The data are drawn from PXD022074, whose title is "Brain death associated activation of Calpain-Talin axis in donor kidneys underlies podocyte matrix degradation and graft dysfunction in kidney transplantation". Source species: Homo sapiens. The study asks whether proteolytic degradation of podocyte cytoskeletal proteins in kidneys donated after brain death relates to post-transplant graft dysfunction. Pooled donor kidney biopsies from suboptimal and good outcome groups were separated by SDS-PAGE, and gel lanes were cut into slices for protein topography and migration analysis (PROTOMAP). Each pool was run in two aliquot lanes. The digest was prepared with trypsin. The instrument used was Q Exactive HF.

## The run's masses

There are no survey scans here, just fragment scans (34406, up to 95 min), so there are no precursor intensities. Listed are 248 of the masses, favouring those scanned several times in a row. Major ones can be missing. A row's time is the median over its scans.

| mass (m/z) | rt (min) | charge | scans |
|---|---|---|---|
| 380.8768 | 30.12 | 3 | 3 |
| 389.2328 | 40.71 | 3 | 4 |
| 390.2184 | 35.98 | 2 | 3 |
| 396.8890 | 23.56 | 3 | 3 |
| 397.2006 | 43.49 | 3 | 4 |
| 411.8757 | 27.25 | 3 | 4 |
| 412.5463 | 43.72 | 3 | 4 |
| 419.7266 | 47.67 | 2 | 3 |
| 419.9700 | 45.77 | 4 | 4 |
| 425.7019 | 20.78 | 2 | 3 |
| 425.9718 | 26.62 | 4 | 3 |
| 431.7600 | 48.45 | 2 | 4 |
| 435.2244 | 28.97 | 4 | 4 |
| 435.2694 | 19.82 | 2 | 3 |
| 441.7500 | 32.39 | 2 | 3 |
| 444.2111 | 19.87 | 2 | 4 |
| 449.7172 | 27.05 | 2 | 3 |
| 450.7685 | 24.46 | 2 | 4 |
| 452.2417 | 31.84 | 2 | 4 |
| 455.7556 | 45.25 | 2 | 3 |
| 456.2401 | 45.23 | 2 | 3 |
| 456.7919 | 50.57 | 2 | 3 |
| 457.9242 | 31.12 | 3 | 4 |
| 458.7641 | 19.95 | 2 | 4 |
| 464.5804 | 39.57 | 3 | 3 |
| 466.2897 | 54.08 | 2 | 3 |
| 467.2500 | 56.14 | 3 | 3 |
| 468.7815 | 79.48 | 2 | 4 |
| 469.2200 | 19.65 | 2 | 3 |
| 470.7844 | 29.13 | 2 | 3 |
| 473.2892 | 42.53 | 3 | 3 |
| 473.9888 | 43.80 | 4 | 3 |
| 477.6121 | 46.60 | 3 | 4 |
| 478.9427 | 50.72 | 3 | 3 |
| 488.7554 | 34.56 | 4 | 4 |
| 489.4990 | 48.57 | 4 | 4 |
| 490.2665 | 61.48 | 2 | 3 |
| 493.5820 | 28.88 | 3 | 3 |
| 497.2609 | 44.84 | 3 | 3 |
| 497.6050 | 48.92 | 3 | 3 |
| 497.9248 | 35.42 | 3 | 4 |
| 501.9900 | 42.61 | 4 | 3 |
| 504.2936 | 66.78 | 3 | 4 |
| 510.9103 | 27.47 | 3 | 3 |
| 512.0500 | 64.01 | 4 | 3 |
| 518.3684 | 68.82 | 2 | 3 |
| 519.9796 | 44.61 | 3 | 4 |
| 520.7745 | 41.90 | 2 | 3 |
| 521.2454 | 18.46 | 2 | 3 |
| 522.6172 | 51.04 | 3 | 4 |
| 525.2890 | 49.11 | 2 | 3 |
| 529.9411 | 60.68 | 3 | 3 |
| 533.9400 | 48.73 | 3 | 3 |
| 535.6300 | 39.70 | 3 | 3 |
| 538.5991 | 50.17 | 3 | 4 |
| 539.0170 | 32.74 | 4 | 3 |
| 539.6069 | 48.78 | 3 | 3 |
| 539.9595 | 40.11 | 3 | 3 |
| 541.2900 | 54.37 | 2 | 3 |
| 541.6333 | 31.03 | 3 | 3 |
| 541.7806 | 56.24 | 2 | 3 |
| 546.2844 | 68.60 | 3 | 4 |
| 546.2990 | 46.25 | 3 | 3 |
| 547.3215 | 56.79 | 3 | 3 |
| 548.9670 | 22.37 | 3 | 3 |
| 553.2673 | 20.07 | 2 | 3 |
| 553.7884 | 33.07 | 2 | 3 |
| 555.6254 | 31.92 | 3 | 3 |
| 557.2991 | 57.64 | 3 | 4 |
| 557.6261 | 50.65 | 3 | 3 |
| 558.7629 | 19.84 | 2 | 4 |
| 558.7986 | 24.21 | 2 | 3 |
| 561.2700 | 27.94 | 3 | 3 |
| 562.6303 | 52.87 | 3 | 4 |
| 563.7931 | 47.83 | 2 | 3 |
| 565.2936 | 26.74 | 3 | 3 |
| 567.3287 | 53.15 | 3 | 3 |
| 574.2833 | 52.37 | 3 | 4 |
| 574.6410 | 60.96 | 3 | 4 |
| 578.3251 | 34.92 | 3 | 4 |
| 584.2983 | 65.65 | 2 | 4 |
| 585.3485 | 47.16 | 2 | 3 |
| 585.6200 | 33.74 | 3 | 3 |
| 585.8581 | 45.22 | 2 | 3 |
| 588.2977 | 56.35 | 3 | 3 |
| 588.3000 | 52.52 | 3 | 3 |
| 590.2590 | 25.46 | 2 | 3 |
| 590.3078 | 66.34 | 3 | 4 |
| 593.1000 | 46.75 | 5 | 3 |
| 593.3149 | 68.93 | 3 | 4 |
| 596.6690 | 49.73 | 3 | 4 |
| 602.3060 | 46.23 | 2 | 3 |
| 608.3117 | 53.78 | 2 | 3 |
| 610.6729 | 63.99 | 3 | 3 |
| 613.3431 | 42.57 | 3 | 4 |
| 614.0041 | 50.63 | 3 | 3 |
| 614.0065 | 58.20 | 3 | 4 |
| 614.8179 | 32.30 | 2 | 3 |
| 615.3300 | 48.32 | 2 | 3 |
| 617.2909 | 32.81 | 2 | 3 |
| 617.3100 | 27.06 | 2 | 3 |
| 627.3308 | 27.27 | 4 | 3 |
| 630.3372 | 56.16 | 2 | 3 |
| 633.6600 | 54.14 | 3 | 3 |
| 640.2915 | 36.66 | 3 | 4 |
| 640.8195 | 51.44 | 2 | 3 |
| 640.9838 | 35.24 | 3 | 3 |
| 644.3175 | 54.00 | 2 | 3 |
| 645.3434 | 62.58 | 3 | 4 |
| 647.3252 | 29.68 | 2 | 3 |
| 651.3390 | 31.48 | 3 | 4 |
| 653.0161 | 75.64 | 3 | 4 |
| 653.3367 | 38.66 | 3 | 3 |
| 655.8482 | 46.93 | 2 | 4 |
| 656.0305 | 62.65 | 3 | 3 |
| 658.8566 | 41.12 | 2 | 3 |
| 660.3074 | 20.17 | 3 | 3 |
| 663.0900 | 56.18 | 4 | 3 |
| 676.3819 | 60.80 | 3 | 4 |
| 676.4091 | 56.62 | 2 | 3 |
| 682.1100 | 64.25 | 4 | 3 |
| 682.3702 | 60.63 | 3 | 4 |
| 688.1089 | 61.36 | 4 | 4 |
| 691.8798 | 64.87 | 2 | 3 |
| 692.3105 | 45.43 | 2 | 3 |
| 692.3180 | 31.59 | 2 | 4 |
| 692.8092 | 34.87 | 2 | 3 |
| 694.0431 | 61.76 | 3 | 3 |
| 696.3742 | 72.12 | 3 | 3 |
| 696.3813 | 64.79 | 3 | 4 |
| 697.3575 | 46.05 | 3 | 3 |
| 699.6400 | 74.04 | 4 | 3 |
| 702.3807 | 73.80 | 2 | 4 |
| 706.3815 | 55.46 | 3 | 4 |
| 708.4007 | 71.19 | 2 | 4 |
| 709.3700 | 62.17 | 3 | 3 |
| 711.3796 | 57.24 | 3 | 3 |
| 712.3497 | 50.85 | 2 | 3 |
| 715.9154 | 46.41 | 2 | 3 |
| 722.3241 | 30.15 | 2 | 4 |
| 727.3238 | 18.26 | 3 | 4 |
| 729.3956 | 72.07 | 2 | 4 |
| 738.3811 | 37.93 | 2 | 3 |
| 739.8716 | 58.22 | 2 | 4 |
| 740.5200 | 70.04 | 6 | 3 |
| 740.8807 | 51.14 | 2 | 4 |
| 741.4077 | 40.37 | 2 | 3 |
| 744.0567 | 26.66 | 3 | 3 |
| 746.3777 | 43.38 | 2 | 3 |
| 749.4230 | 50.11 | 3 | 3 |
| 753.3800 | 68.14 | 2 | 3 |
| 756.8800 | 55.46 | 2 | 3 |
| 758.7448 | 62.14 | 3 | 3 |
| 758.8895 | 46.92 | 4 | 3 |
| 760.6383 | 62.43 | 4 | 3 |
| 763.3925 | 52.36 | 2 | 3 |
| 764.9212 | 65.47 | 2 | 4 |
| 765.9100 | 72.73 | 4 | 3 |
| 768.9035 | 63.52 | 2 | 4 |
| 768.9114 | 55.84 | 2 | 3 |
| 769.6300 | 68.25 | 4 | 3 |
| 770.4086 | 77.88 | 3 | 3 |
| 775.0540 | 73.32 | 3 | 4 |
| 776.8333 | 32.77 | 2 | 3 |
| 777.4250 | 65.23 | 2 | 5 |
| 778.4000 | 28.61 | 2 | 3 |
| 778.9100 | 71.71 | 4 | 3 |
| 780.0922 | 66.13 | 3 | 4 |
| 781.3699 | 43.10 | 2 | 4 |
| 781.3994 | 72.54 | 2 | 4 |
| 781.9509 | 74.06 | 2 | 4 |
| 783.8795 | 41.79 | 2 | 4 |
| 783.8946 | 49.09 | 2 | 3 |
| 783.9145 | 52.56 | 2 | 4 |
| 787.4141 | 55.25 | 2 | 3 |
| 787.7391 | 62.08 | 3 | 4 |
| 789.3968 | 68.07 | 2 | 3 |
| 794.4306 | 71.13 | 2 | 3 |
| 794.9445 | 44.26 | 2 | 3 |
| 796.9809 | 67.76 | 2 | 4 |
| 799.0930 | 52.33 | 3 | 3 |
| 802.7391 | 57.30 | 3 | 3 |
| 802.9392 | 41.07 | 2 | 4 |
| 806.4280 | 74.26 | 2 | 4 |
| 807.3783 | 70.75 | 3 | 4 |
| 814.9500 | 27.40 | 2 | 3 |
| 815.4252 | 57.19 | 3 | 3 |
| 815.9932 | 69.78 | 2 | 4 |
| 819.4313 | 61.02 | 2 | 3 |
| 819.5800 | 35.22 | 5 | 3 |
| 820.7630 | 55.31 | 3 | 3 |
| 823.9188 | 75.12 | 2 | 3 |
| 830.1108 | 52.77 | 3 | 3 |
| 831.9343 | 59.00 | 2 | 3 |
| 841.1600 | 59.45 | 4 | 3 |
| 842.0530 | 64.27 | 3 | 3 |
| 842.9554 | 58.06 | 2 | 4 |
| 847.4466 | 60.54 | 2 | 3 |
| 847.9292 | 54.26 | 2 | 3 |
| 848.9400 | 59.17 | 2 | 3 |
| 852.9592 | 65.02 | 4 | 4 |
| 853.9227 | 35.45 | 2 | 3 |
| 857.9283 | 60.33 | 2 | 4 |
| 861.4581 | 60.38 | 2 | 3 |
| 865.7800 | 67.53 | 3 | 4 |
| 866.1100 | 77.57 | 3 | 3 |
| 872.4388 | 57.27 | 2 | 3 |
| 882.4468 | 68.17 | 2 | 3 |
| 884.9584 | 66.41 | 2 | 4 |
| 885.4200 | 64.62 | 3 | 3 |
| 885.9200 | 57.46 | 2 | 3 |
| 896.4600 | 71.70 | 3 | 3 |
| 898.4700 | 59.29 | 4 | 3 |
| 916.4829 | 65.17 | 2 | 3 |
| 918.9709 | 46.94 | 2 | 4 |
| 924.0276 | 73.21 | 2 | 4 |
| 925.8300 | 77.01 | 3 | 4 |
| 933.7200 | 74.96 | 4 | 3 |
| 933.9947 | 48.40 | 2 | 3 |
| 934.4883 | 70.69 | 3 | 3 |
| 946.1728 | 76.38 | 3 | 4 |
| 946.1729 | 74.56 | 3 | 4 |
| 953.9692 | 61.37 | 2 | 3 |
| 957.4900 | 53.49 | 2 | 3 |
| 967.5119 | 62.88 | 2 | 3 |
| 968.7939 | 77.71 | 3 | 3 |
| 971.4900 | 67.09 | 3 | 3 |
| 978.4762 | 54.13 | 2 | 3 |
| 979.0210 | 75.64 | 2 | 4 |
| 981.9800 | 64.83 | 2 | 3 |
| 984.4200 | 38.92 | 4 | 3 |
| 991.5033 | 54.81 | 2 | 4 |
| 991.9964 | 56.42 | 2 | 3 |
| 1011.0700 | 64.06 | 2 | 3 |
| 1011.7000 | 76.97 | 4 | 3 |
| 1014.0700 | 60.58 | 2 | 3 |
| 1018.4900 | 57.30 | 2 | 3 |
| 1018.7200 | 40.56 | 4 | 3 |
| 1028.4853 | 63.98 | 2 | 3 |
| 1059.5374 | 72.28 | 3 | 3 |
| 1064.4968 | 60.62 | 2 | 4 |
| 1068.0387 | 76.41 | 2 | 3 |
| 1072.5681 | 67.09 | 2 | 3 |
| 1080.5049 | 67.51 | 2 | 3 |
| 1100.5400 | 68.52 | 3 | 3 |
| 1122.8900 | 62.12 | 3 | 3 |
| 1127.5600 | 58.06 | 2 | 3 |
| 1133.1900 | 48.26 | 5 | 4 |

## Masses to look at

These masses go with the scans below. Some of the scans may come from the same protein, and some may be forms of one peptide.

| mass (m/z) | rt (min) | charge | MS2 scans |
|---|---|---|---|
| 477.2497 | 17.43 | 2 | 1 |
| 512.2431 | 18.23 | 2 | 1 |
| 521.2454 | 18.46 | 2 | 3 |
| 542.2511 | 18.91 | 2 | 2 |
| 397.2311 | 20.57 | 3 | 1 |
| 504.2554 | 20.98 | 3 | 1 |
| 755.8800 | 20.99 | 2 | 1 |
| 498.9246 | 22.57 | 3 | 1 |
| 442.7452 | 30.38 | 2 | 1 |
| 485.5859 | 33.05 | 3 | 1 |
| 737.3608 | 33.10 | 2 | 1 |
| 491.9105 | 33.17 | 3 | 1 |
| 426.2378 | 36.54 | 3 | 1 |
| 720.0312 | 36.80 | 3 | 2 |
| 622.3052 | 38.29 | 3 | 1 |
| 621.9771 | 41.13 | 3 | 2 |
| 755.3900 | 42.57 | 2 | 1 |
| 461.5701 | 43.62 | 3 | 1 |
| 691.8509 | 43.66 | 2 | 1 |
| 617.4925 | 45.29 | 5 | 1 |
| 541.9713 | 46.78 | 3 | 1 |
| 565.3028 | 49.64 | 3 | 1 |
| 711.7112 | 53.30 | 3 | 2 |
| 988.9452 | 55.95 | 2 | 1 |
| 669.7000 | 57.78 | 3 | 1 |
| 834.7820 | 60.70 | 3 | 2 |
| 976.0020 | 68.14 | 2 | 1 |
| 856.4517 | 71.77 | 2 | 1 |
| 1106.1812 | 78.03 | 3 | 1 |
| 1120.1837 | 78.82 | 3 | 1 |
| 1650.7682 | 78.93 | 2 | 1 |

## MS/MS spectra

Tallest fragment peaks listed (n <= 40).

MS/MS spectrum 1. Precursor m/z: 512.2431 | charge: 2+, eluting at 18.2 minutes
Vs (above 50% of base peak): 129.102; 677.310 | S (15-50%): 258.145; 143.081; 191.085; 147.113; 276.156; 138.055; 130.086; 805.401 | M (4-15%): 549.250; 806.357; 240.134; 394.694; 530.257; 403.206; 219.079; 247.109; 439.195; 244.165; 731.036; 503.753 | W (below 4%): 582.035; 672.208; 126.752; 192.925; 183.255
Proposed peptides:
#1 SMKGAGTDEK (0.99)
Marked peaks: y(1)-H2O 129.102 | y(1)-NH3 130.086 | y(1) 147.113 | a(2) 191.085 | b(2) 219.079 | y(2)-H2O 258.145 | y(2) 276.156 | y(8)-NH3²⁺ 394.694 | y(8)²⁺ 403.206 | b(9)²⁺ 439.195 | y(5) 549.250 | y(7) 677.310 | y(8) 805.401

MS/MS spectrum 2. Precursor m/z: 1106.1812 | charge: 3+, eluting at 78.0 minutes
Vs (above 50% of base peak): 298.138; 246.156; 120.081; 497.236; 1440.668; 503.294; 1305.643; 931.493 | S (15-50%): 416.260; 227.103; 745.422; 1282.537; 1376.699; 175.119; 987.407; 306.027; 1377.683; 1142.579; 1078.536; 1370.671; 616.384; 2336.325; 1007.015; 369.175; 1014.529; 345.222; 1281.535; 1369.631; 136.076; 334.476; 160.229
Proposed peptides:
#1 LSGGDDDAAGQFFPEAAQVAYQM[Oxidation]WELSAVAR (0.90)
Marked peaks: imm F 120.081 | imm Y 136.076 | y(1) 175.119 | int(PE) 227.103 | y(2) 246.156 | int(PEA) 298.138 | y(3) 345.222 | int(PEAA) 369.175 | y(4) 416.260 | int(PEAAQ) 497.236 | y(5) 503.294 | y(6) 616.384 | y(7) 745.422 | y(8) 931.493 | b(11) 987.407 | y(9)-CH4SO 1014.529 | y(9) 1078.536 | b(13) 1281.535 | b(13) M+1 1282.537 | y(11) 1369.631 | y(12)-CH4SO 1376.699 | y(12) 1440.668

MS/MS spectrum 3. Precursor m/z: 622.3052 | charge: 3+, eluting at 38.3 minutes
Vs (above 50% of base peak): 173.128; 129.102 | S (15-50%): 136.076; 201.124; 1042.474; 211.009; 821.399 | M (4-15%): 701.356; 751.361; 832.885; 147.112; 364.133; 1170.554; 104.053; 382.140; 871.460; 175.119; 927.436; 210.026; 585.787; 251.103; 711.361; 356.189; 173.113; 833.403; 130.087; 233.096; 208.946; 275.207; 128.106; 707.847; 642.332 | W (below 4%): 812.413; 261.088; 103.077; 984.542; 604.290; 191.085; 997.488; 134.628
Proposed peptides:
#1 SLYSMIKN[Deamidated]DTSGEYKK (0.99)
Marked peaks: imm M 104.053 | y(1)-H2O 129.102 | y(1)-NH3 130.087 | imm Y 136.076 | y(1) 147.112 | a(2) 173.128 | b(2) 201.124 | int(YS) 251.103 | y(2) 275.207 | y(6)²⁺ 356.189 | int(YSM-H2O) 364.133 | int(YSM) 382.140 | y(10)²⁺ 585.787 | y(11)²⁺ 642.332 | y(12)²⁺ 707.847 | y(6) 711.361 | y(13)²⁺ 751.361 | y(7) 812.413 | y(14)²⁺ 832.885 | y(8) 927.436 | y(9) 1042.474 | y(10) 1170.554

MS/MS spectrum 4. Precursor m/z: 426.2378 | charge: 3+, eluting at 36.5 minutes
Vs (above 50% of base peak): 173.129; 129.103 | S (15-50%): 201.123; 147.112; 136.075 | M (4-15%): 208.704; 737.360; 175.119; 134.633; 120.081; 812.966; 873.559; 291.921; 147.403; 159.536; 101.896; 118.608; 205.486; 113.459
Proposed peptides: no peptide assigned

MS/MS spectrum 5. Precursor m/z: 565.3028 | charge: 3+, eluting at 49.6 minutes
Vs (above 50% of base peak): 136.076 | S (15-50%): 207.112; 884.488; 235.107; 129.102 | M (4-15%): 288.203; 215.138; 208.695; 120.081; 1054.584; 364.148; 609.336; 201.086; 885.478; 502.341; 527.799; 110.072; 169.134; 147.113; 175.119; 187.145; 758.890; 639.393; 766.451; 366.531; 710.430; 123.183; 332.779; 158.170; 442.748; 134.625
Proposed peptides:
#1 YAEIYGISSAHTLLR (0.99)
Marked peaks: imm H 110.072 | imm Y 136.076 | y(1) 175.119 | int(TL-CO) 187.145 | int(AE) 201.086 | a(2) 207.112 | int(TL) 215.138 | b(2) 235.107 | y(2) 288.203 | b(3) 364.148 | y(8)²⁺ 442.748 | y(4) 502.341 | y(10)²⁺ 527.799 | y(11)²⁺ 609.336 | y(5) 639.393 | y(6) 710.430 | y(8) 884.488 | y(10) 1054.584

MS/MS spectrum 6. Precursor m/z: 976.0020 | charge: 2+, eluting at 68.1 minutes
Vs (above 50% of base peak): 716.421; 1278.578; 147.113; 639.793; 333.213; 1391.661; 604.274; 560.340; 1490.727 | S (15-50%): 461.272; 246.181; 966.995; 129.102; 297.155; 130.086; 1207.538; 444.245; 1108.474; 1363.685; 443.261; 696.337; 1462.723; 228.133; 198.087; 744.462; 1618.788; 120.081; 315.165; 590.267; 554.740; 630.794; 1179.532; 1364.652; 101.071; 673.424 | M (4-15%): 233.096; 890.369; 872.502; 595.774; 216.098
Proposed peptides:
#1 EMSGDVRDAFVAIVQSVK (0.99)
Marked peaks: imm Q 101.071 | imm F 120.081 | y(1)-H2O 129.102 | y(1)-NH3 130.086 | y(1) 147.113 | int(QS-H2O) 198.087 | int(QS) 216.098 | int(VQ) 228.133 | a(2) 233.096 | y(2) 246.181 | int(VQS-H2O) 297.155 | int(VQS) 315.165 | y(3) 333.213 | y(4)-H2O 443.261 | y(4)-NH3 444.245 | y(4) 461.272 | b(10)²⁺ 554.740 | y(5) 560.340 | b(11)²⁺ 604.274 | b(12)-H2O²⁺ 630.794 | b(12)²⁺ 639.793 | y(6) 673.424 | b(13)²⁺ 696.337 | y(13)²⁺ 716.421 | y(7) 744.462 | b(8) 890.369 | precursor-H2O²⁺ 966.995 | b(10) 1108.474 | b(11) 1207.538 | b(12) 1278.578 | b(13) 1391.661 | b(14) 1490.727 | b(15) 1618.788

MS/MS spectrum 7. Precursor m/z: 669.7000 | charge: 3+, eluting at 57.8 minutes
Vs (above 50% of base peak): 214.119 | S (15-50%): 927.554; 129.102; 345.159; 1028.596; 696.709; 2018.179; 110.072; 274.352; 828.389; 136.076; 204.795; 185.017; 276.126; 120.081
Proposed peptides:
#1 VNMVTASYITPALKELEK (0.60)
#2 none of these (0.40)
Marked peaks: y(1)-H2O 129.102 | imm Y 136.076 | b(2) 214.119 | b(3) 345.159 | y(8) 927.554 | y(9) 1028.596

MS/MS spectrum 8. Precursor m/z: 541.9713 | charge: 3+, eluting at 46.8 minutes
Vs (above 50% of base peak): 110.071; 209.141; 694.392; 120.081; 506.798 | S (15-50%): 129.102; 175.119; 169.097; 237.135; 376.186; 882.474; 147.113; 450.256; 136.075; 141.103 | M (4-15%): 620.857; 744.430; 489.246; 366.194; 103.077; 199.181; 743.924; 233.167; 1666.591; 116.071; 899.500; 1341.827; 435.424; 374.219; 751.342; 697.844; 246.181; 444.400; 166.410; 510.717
Proposed peptides:
#1 HVFIDLPTLQERR (0.99)
Marked peaks: imm H 110.071 | imm F 120.081 | y(1) 175.119 | a(2) 209.141 | b(2) 237.135 | b(3)-H2O 366.194 | int(FID) 376.186 | y(7)²⁺ 450.256 | y(8)²⁺ 506.798 | y(10)²⁺ 620.857 | y(11)²⁺ 694.392 | y(12)²⁺ 743.924 | y(12)²⁺ M+1 744.430 | y(7)-NH3 882.474 | y(7) 899.500

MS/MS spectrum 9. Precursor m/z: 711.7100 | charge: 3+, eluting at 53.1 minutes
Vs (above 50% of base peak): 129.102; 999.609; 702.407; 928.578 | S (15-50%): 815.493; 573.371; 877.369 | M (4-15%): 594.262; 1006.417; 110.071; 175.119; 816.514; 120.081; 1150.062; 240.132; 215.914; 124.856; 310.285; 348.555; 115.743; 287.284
Proposed peptides:
#1 KAM[Oxidation]EGAGTDEKALIEILATR (0.90)
Marked peaks: y(1) 175.119 | y(5) 573.371 | b(12)-H2O²⁺ 594.262 | y(6) 702.407 | y(7) 815.493 | b(9) 877.369 | y(8) 928.578 | y(9) 999.609 | b(10) 1006.417

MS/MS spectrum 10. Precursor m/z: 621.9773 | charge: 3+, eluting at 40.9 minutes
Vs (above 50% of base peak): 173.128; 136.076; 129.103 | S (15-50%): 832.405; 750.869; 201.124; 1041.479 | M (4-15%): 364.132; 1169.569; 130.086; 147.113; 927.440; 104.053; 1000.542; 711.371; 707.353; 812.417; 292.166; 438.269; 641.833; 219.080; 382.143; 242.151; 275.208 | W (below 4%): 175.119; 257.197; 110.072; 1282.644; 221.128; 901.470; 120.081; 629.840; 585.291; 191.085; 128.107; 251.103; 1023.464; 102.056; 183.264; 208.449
Compared with scan 3, the neutral mass is about 0.98 Da lighter. Shared peaks include scan 3's b(2), y(1), y(2), y(6), y(7) and y(8). Shifted by that mass, divided by the ion's charge: scan 3's y(9) to 1041.479, y(10) to 1169.569, y(10)²⁺ to 585.291, y(11)²⁺ to 641.833, y(12)²⁺ to 707.353.
Proposed peptides:
#1 SLYSMIKNDTSGEYKK (0.99)
Marked peaks: imm E 102.056 | imm M 104.053 | y(1)-H2O 129.103 | y(1)-NH3 130.086 | imm Y 136.076 | y(1) 147.113 | a(2) 173.128 | int(SM-CO) 191.085 | b(2) 201.124 | int(SM) 219.080 | int(YS) 251.103 | y(2)-H2O 257.197 | y(2) 275.208 | int(YK) 292.166 | int(YSM-H2O) 364.132 | int(YSM) 382.143 | y(3) 438.269 | y(10)²⁺ 585.291 | y(11)²⁺ 641.833 | y(12)²⁺ 707.353 | y(6) 711.371 | y(13)²⁺ 750.869 | y(7) 812.417 | y(14)²⁺ 832.405 | y(8) 927.440 | y(9)-H2O 1023.464 | y(9) 1041.479 | y(10) 1169.569 | y(11) 1282.644

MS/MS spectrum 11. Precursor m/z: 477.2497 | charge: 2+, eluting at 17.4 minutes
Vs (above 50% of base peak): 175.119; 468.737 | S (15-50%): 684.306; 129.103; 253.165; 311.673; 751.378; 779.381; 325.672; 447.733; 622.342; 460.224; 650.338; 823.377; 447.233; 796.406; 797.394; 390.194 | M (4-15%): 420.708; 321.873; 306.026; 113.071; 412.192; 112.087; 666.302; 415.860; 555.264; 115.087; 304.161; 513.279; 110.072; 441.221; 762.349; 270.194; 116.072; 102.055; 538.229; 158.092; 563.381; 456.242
Proposed peptides:
#1 IRENHER (0.99)
Marked peaks: imm E 102.055 | imm H 110.072 | imm R-NH3 112.087 | y(1)-NH3 158.092 | y(1) 175.119 | b(2)-NH3 253.165 | b(2) 270.194 | y(2) 304.161 | b(5)²⁺ 325.672 | b(6)²⁺ 390.194 | y(6)-NH3²⁺ 412.192 | y(6)²⁺ 420.708 | y(3) 441.221 | precursor-NH3²⁺ 468.737 | b(4) 513.279 | y(4) 555.264 | a(5) 622.342 | b(5) 650.338 | y(5)-H2O 666.302 | y(5) 684.306 | b(6)-NH3 762.349 | b(6) 779.381 | y(6)-NH3 823.377

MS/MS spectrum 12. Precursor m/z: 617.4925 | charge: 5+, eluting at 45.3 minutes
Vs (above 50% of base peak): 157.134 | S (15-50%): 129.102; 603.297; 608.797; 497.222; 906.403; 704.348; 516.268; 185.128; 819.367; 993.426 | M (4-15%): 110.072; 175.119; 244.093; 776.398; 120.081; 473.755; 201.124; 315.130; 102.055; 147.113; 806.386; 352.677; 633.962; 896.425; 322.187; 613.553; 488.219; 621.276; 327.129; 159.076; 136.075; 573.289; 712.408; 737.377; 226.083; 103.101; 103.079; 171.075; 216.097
Proposed peptides:
#1 AINEAYKEDYHKSLEDALSSDTSGHFR (0.90)
Marked peaks: imm E 102.055 | imm H 110.072 | imm F 120.081 | imm Y 136.075 | a(2) 157.134 | y(1) 175.119 | b(2) 185.128 | int(SL) 201.124 | int(NE-CO) 216.097 | int(NE-H2O) 226.083 | int(NE) 244.093 | int(NEA) 315.130 | y(2) 322.187 | y(6)²⁺ 352.677 | y(9)-H2O²⁺ 488.219 | y(9)²⁺ 497.222 | y(4) 516.268 | y(5) 603.297 | y(6) 704.348 | y(7) 819.367 | b(15)²⁺ 896.425 | y(8) 906.403 | y(9) 993.426

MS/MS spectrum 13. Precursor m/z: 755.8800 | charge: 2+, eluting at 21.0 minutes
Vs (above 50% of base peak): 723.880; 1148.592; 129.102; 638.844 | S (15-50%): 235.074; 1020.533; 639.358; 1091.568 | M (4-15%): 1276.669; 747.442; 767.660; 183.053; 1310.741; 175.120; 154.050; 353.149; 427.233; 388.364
Proposed peptides:
#1 SM[Oxidation]KGAGTDEKTLTR (0.90)
Marked peaks: y(1) 175.120 | b(2) 235.074 | b(5)-CH4SO 427.233 | y(12)²⁺ 638.844 | precursor-CH4SO²⁺ 723.880 | y(6) 747.442 | y(9) 1020.533 | y(10) 1091.568 | y(11) 1148.592 | y(12) 1276.669

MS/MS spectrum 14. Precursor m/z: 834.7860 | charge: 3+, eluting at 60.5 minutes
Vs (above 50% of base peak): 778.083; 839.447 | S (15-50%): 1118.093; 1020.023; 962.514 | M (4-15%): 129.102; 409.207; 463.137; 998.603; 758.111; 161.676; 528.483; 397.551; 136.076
Proposed peptides:
#1 GLPPVDFVPPIGVESREPADAAIR (0.60)
#2 none of these (0.40)
Marked peaks: int(PPVD) 409.207 | y(22)³⁺ 778.083 | y(16)²⁺ 839.447 | y(18)²⁺ 962.514 | y(19)²⁺ 1020.023 | y(21)²⁺ 1118.093

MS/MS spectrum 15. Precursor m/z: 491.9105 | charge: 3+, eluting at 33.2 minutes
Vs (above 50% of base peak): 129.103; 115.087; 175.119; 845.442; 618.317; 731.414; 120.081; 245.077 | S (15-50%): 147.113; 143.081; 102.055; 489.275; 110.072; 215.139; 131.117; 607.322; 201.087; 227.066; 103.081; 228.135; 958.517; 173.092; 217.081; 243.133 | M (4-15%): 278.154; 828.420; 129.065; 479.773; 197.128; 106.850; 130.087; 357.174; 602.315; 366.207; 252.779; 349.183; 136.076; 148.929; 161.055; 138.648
Proposed peptides:
#1 AAEDELNIEAKDR (0.99)
Marked peaks: imm E 102.055 | a(2) 115.087 | b(2) 143.081 | int(AE-CO) 173.092 | y(1) 175.119 | int(AE) 201.087 | int(EL-CO) 215.139 | int(ED-CO) 217.081 | int(ED-H2O) 227.066 | int(LN) 228.135 | int(EL) 243.133 | int(ED) 245.077 | int(ELN) 357.174 | y(6)²⁺ 366.207 | y(8)²⁺ 479.773 | y(4) 489.275 | y(5) 618.317 | y(6) 731.414 | y(7)-NH3 828.420 | y(7) 845.442 | y(8) 958.517

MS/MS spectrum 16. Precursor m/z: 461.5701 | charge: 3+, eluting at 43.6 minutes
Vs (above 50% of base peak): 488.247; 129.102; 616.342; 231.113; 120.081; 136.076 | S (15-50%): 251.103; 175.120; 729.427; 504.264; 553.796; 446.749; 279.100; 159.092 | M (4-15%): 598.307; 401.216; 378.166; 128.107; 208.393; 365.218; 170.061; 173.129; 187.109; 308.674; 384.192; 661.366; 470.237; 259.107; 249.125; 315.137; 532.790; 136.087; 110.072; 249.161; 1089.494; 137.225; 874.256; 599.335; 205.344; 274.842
Proposed peptides:
#1 EFVDYLKSPER (0.99)
Marked peaks: imm F 120.081 | imm Y 136.076 | y(1) 175.120 | a(2) 249.125 | int(DY-CO) 251.103 | b(2)-H2O 259.107 | int(DY) 279.100 | y(5)²⁺ 308.674 | y(6)²⁺ 365.218 | int(VDY) 378.166 | y(3)-NH3 384.192 | y(3) 401.216 | y(7)²⁺ 446.749 | y(4)-H2O 470.237 | y(4) 488.247 | y(8)²⁺ 504.264 | y(9)²⁺ 553.796 | y(5) 616.342 | y(6) 729.427

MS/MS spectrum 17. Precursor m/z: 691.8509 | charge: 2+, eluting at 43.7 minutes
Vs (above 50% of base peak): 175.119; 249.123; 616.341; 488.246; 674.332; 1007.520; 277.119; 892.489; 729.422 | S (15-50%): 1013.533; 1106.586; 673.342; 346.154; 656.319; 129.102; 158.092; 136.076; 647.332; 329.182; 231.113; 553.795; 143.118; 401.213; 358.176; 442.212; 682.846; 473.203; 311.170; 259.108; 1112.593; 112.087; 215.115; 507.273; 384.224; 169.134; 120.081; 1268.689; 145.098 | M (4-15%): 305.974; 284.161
The same neutral mass as scan 16, in a different charge state and at about the same time. Shared peaks include that scan's y(1), y(3), y(4), y(5), y(6) and y(9)²⁺.
Proposed peptides:
#1 EFVDYLKSPER (0.99)
Marked peaks: imm R-NH3 112.087 | imm F 120.081 | imm Y 136.076 | y(1)-NH3 158.092 | y(1) 175.119 | a(2) 249.123 | b(2)-H2O 259.108 | b(2) 277.119 | b(3)-H2O 358.176 | y(3) 401.213 | b(4)-H2O 473.203 | y(4) 488.246 | y(9)²⁺ 553.795 | y(5) 616.341 | precursor-H2O²⁺ 682.846 | y(6) 729.422 | y(7) 892.489 | y(8) 1007.520 | y(9) 1106.586

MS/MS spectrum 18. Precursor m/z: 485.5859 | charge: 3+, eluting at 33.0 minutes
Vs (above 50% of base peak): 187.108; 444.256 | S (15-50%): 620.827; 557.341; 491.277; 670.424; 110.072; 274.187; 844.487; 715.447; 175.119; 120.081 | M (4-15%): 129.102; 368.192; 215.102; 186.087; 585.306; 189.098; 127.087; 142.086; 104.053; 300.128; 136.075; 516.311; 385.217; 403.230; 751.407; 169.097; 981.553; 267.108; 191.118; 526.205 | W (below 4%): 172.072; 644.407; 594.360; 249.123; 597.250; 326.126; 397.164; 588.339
Proposed peptides:
#1 DVAGMHEAKLEVR (0.99)
Marked peaks: imm M 104.053 | imm H 110.072 | y(1) 175.119 | a(2) 187.108 | b(2) 215.102 | int(HE) 267.108 | y(2) 274.187 | int(GMH) 326.126 | y(3)-H2O 385.217 | b(8)-H2O²⁺ 397.164 | y(3) 403.230 | y(8)²⁺ 491.277 | y(4) 516.311 | y(10)²⁺ 585.306 | y(11)²⁺ 620.827 | y(5) 644.407 | y(6) 715.447 | y(7) 844.487 | y(8) 981.553

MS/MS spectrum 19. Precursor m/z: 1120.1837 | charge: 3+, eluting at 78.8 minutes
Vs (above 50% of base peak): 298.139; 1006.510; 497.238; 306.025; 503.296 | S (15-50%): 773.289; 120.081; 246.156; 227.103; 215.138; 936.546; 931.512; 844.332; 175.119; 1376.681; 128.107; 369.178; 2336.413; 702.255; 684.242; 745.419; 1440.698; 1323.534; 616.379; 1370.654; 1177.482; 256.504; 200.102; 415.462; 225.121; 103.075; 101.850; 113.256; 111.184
Proposed peptides:
#1 [Acetyl]-LSGGDDDAAGQFFPEAAQVAYQM[Oxidation]WELSAVAR (0.40)
#2 none of these (0.60)
Marked peaks: imm F 120.081 | a(1) 128.107 | y(1) 175.119 | int(AQ) 200.102 | a(2) 215.138 | b(2)-H2O 225.121 | int(PE) 227.103 | y(2) 246.156 | int(PEA) 298.139 | int(PEAA) 369.178 | int(PEAAQ) 497.238 | y(5) 503.296 | y(6) 616.379 | b(7)-H2O 684.242 | b(7) 702.255 | y(7) 745.419 | b(8) 773.289 | b(9) 844.332 | y(8) 931.512 | b(13) 1323.534 | y(12) 1440.698

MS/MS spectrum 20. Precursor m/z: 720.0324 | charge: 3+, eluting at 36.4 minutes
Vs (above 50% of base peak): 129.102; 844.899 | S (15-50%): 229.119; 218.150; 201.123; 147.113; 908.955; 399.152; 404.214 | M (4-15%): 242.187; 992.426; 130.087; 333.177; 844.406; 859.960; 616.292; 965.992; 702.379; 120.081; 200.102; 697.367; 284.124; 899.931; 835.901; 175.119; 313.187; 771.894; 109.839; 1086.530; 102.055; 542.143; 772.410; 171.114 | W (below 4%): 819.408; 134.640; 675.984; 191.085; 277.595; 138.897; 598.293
Proposed peptides:
#1 VELKGTVRPAN[Deamidated]DFNPDADAK (0.80)
#2 none of these (0.20)
Marked peaks: imm E 102.055 | imm F 120.081 | y(1)-H2O 129.102 | y(1)-NH3 130.087 | y(1) 147.113 | a(2) 201.123 | y(2) 218.150 | b(2) 229.119 | int(LK) 242.187 | int(PAN[Deamidated]) 284.124 | y(3) 333.177 | int(PAN[Deamidated]D) 399.152 | y(4) 404.214 | y(6) 616.292 | b(14)²⁺ 771.894 | y(16)-H2O²⁺ 835.901 | y(16)²⁺ 844.899 | y(17)-H2O²⁺ 899.931 | y(17)²⁺ 908.955 | y(9) 992.426

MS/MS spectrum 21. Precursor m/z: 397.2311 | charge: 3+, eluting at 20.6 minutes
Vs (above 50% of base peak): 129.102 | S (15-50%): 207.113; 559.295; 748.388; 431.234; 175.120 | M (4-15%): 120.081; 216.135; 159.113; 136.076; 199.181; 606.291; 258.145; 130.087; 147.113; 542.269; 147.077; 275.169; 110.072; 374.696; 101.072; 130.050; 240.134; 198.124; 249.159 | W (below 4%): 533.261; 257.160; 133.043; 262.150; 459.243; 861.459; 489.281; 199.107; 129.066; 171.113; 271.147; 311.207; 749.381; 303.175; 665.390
Proposed peptides:
#1 SKILSKEEQK (0.99)
Marked peaks: imm Q 101.072 | y(1)-H2O 129.102 | y(1)-NH3 130.087 | y(1) 147.113 | b(2)-H2O 198.124 | b(2)-NH3 199.107 | b(2) 216.135 | y(2)-H2O 257.160 | y(2)-NH3 258.145 | y(2) 275.169 | b(3)-H2O 311.207 | y(6)²⁺ 374.696 | y(7)²⁺ 431.234 | y(4) 533.261 | y(6) 748.388 | y(7) 861.459

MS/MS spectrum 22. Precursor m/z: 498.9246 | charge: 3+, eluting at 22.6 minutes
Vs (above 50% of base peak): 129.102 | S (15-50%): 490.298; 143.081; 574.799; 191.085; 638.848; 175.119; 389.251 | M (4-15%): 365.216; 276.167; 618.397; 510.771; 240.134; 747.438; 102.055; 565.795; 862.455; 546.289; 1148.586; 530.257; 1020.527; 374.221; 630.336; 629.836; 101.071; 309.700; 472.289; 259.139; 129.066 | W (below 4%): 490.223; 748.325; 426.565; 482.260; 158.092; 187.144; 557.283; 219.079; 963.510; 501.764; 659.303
Against scan 13, the neutral mass is about 15.99 Da lighter. The peaks in common include that scan's y(1), y(6), y(9), y(11) and y(12)²⁺. Moved by the same mass: scan 13's b(2) to 219.079.
Proposed peptides:
#1 SMKGAGTDEKTLTR (0.99)
Marked peaks: int(GA-CO) 101.071 | imm E 102.055 | int(GA) 129.066 | y(1)-NH3 158.092 | y(1) 175.119 | a(2) 191.085 | b(2) 219.079 | y(2)-NH3 259.139 | y(2) 276.167 | y(5)²⁺ 309.700 | y(6)-H2O²⁺ 365.216 | y(6)²⁺ 374.221 | y(3) 389.251 | y(4)-H2O 472.289 | y(8)²⁺ 482.260 | y(4) 490.298 | y(9)-H2O²⁺ 501.764 | y(9)²⁺ 510.771 | y(10)²⁺ 546.289 | y(11)-H2O²⁺ 565.795 | y(11)²⁺ 574.799 | y(5) 618.397 | y(12)-H2O²⁺ 629.836 | y(12)-NH3²⁺ 630.336 | y(12)²⁺ 638.848 | y(6) 747.438 | b(8) 748.325 | y(7) 862.455 | y(8) 963.510 | y(9) 1020.527 | y(11) 1148.586

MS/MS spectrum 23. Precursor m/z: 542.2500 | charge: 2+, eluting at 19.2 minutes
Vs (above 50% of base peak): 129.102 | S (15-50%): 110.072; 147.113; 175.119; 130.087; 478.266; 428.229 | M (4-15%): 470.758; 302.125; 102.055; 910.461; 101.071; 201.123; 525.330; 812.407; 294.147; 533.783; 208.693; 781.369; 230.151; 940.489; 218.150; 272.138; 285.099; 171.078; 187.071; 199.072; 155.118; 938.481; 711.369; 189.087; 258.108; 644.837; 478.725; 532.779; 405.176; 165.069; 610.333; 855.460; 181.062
Proposed peptides: no confident match

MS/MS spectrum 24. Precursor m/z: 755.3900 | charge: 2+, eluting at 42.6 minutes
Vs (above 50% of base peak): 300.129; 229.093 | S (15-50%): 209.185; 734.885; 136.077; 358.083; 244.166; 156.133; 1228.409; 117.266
Proposed peptides:
#1 NNATVKGVN[Deamidated]FYGPK (0.45)
#2 NNATVKGVNFYGPK selected as M+1 (0.10)
#3 none of these (0.45)
Either deamidation, or the instrument picked a heavier isotope.
Marked peaks for the leading candidate: imm Y 136.077 | b(2) 229.093 | y(2) 244.166 | b(3) 300.129

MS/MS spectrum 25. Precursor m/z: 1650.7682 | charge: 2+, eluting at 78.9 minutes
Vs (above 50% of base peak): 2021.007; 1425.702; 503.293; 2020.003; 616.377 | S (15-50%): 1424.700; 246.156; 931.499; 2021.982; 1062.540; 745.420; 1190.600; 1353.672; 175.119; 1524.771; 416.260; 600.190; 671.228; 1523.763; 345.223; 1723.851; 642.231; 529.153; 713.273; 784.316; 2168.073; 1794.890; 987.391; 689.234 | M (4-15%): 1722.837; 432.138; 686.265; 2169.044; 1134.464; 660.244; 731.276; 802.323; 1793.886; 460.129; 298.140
Compared with scan 2, this peptide measures about 16.00 Da lighter. Shared peaks include scan 2's y(1), y(2), y(3), y(4), y(5), y(6), y(7) and y(8). Moved by the same mass: that scan's y(9) to 1062.540, y(12) to 1424.700.
Proposed peptides:
#1 LSGGDDDAAGQFFPEAAQVAYQMWELSAVAR (0.99)
Marked peaks: y(1) 175.119 | y(2) 246.156 | int(PEA) 298.140 | y(3) 345.223 | y(4) 416.260 | y(5) 503.293 | y(6) 616.377 | b(7)-H2O 642.231 | b(7) 660.244 | b(8)-H2O 713.273 | b(8) 731.276 | y(7) 745.420 | b(9)-H2O 784.316 | b(9) 802.323 | y(8) 931.499 | b(11) 987.391 | y(9) 1062.540 | b(12) 1134.464 | y(10) 1190.600 | y(11) 1353.672 | y(12) 1424.700 | y(12) M+1 1425.702 | y(13) 1523.763 | y(13) M+1 1524.771 | y(15) 1722.837 | y(15) M+1 1723.851 | y(16) 1793.886 | y(16) M+1 1794.890 | y(18) 2020.003 | y(18) M+1 2021.007

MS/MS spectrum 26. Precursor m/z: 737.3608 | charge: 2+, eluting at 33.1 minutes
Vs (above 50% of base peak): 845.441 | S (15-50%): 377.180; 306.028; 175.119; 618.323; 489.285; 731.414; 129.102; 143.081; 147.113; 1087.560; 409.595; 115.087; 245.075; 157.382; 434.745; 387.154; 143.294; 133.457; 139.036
Same neutral mass as scan 15, at another charge and at about the same time. The peaks in common include scan 15's b(2), y(1), y(4), y(5), y(6) and y(7).
Proposed peptides:
#1 AAEDELNIEAKDR (0.99)
Marked peaks: a(2) 115.087 | b(2) 143.081 | y(1) 175.119 | int(ED) 245.075 | b(4) 387.154 | y(4) 489.285 | y(5) 618.323 | y(6) 731.414 | y(7) 845.441 | y(9) 1087.560

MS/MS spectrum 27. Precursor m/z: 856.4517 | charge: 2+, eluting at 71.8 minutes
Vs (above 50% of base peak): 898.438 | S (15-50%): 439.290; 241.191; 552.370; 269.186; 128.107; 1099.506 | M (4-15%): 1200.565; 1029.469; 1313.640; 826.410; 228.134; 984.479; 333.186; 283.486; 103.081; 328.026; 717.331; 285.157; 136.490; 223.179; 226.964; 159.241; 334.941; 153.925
Proposed peptides:
#1 [Acetyl]-LILGLMMPPAHYDAK (0.40)
#2 none of these (0.60)
Marked peaks: a(1) 128.107 | a(2) 241.191 | b(2) 269.186 | b(4) 439.290 | b(5) 552.370 | y(8) 898.438 | y(9) 1029.469

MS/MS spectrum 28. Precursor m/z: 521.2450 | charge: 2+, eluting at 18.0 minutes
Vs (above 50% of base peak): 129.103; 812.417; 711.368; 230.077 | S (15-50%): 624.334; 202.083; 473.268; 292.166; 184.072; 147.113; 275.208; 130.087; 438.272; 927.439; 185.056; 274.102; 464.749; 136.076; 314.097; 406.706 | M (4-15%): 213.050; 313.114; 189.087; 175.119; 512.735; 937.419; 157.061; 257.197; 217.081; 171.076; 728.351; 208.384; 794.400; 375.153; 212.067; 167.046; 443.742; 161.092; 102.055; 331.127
Relative to scan 10, this peptide measures about 822.43 Da lighter. Recurring here: scan 10's y(1), y(2), y(3), y(6), y(7) and y(8).
Proposed peptides:
#1 NDTSGEYKK (0.99)
Marked peaks: imm E 102.055 | y(1)-H2O 129.103 | y(1)-NH3 130.087 | imm Y 136.076 | y(1) 147.113 | int(TS-CO) 161.092 | int(TS-H2O) 171.076 | int(TS) 189.087 | a(2) 202.083 | b(2)-H2O 212.067 | b(2)-NH3 213.050 | int(DT) 217.081 | b(2) 230.077 | y(2)-H2O 257.197 | int(SGE) 274.102 | y(2) 275.208 | int(YK) 292.166 | b(3)-H2O 313.114 | b(3)-NH3 314.097 | b(3) 331.127 | int(TSGE) 375.153 | y(7)²⁺ 406.706 | y(3) 438.272 | precursor-NH3²⁺ 512.735 | y(5) 624.334 | y(6) 711.368 | y(7)-H2O 794.400 | y(7) 812.417 | y(8) 927.439

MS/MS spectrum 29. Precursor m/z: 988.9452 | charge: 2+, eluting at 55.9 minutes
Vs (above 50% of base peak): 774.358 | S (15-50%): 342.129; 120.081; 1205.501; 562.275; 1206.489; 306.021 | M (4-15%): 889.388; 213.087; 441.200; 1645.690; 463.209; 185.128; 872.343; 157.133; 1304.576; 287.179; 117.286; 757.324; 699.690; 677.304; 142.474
Proposed peptides:
#1 ALFPDEVGC[Carbamidomethyl]VDPDVC[Carbamidomethyl]QR (0.99)
Marked peaks: imm F 120.081 | a(2) 157.133 | b(2) 185.128 | int(PD) 213.087 | int(PDE) 342.129 | int(PDEV) 441.200 | y(3) 463.209 | y(4) 562.275 | y(5) 677.304 | y(6)-NH3 757.324 | y(6) 774.358 | y(7)-NH3 872.343 | y(7) 889.388 | y(10) 1205.501 | y(11) 1304.576 | y(14) 1645.690

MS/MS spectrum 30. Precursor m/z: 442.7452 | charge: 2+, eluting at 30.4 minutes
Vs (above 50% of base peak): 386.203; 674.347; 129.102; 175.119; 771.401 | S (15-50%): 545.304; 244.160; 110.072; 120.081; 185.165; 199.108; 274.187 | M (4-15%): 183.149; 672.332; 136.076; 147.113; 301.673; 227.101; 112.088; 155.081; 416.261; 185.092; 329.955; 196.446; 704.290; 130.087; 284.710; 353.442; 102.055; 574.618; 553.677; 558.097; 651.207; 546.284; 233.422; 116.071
Proposed peptides:
#1 LPEEIQR (0.90)
Marked peaks: imm E 102.055 | imm R-NH3 112.088 | y(1) 175.119 | a(2) 183.149 | int(PE-CO) 199.108 | int(PE) 227.101 | y(6)²⁺ 386.203 | y(3) 416.261 | y(4) 545.304 | y(5) 674.347 | y(6) 771.401

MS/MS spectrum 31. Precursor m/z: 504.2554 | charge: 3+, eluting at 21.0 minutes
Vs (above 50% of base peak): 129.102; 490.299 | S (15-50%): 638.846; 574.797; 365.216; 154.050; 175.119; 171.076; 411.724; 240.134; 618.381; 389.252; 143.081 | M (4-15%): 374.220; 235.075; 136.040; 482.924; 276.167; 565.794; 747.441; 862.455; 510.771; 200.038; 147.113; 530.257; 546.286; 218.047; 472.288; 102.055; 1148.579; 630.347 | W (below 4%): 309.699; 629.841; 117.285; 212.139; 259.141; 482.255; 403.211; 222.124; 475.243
The same neutral mass as scan 13, in a different charge state and at about the same time. The peaks in common include that scan's b(2), y(1), y(6), y(11) and y(12)²⁺.
Proposed peptides:
#1 SM[Oxidation]KGAGTDEKTLTR (0.99)
Marked peaks: imm E 102.055 | b(2)-CH4SO 171.076 | y(1) 175.119 | b(2) 235.075 | y(2)-NH3 259.141 | y(2) 276.167 | y(5)²⁺ 309.699 | y(6)-H2O²⁺ 365.216 | y(6)²⁺ 374.220 | y(3) 389.252 | y(4)-H2O 472.288 | y(13)³⁺ 475.243 | y(8)²⁺ 482.255 | precursor-CH4SO³⁺ 482.924 | y(4) 490.299 | y(9)²⁺ 510.771 | y(10)²⁺ 546.286 | y(11)-H2O²⁺ 565.794 | y(11)²⁺ 574.797 | y(5) 618.381 | y(12)-H2O²⁺ 629.841 | y(12)-H2O²⁺ M+1 630.347 | y(12)²⁺ 638.846 | y(6) 747.441 | y(7) 862.455 | y(11) 1148.579

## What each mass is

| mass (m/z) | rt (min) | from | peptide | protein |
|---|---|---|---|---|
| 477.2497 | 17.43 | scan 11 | IRENHER | MAN1A1 |
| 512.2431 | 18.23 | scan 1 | SMKGAGTDEK | ANXA6 |
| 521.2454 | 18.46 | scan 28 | NDTSGEYKK | ANXA6 |
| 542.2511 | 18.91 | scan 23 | no label | - |
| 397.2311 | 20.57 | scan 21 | SKILSKEEQK | SPG7 |
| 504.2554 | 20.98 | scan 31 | SM[Oxidation]KGAGTDEKTLTR | ANXA6 |
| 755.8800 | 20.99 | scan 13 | SM[Oxidation]KGAGTDEKTLTR | ANXA6 |
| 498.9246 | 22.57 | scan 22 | SMKGAGTDEKTLTR | ANXA6 |
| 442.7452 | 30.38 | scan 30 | LPEEIQR | MAN1A1 |
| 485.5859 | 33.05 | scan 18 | DVAGMHEAKLEVR | SPG7 |
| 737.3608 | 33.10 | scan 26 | AAEDELNIEAKDR | SPG7 |
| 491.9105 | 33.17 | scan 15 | AAEDELNIEAKDR | SPG7 |
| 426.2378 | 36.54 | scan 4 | no label | - |
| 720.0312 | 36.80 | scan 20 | VELKGTVRPAN[Deamidated]DFNPDADAK (uncertain) | ANXA6, if the peptide is right |
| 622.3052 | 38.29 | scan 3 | SLYSMIKN[Deamidated]DTSGEYKK | ANXA6 |
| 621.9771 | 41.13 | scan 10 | SLYSMIKNDTSGEYKK | ANXA6 |
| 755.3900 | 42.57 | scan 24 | NNATVKGVN[Deamidated]FYGPK (only a guess) | DCAF8, if the peptide is right |
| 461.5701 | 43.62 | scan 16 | EFVDYLKSPER | SPG7 |
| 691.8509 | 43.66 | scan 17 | EFVDYLKSPER | SPG7 |
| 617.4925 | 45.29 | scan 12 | AINEAYKEDYHKSLEDALSSDTSGHFR | ANXA6 |
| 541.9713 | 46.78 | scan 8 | HVFIDLPTLQERR | SPG7 |
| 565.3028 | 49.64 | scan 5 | YAEIYGISSAHTLLR | AASS |
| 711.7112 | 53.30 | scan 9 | KAM[Oxidation]EGAGTDEKALIEILATR | ANXA6 |
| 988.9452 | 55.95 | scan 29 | ALFPDEVGC[Carbamidomethyl]VDPDVC[Carbamidomethyl]QR | SLC5A9 |
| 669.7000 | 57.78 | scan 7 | VNMVTASYITPALKELEK (uncertain) | AASS, if the peptide is right |
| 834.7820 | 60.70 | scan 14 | GLPPVDFVPPIGVESREPADAAIR (uncertain) | MAN1A1, if the peptide is right |
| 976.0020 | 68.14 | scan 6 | EMSGDVRDAFVAIVQSVK | ANXA6 |
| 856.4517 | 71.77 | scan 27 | [Acetyl]-LILGLMMPPAHYDAK (only a guess) | ANXA6, if the peptide is right |
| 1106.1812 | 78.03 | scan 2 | LSGGDDDAAGQFFPEAAQVAYQM[Oxidation]WELSAVAR | ANXA6 |
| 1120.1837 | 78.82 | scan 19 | [Acetyl]-LSGGDDDAAGQFFPEAAQVAYQM[Oxidation]WELSAVAR (only a guess) | ANXA6, if the peptide is right |
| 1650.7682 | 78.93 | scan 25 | LSGGDDDAAGQFFPEAAQVAYQMWELSAVAR | ANXA6 |

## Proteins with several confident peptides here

- Scans 1, 2, 3, 6, 9, 10, 12, 13, 22, 25, 28 and 31: 8 peptides of Annexin A6 (ANXA6, P08133). These scans cover residues 300-315, 320-350, 446-465, 472-498, 581-598 and 611-624 of its 673 residues. Scans 19, 20 and 27 may belong here too.
- Scans 8, 15, 16, 17, 18, 21 and 26: 5 peptides of Mitochondrial inner membrane m-AAA protease component paraplegin (SPG7, Q9UQ90). These scans cover residues 228-240, 310-333, 474-486 and 560-569 of its 795 residues.
- Scans 11 and 30: 2 peptides of Mannosyl-oligosaccharide 1,2-alpha-mannosidase IA (MAN1A1, P33908). These scans cover residues 124-130 and 142-148 of its 653 residues. Scan 14 may belong here too.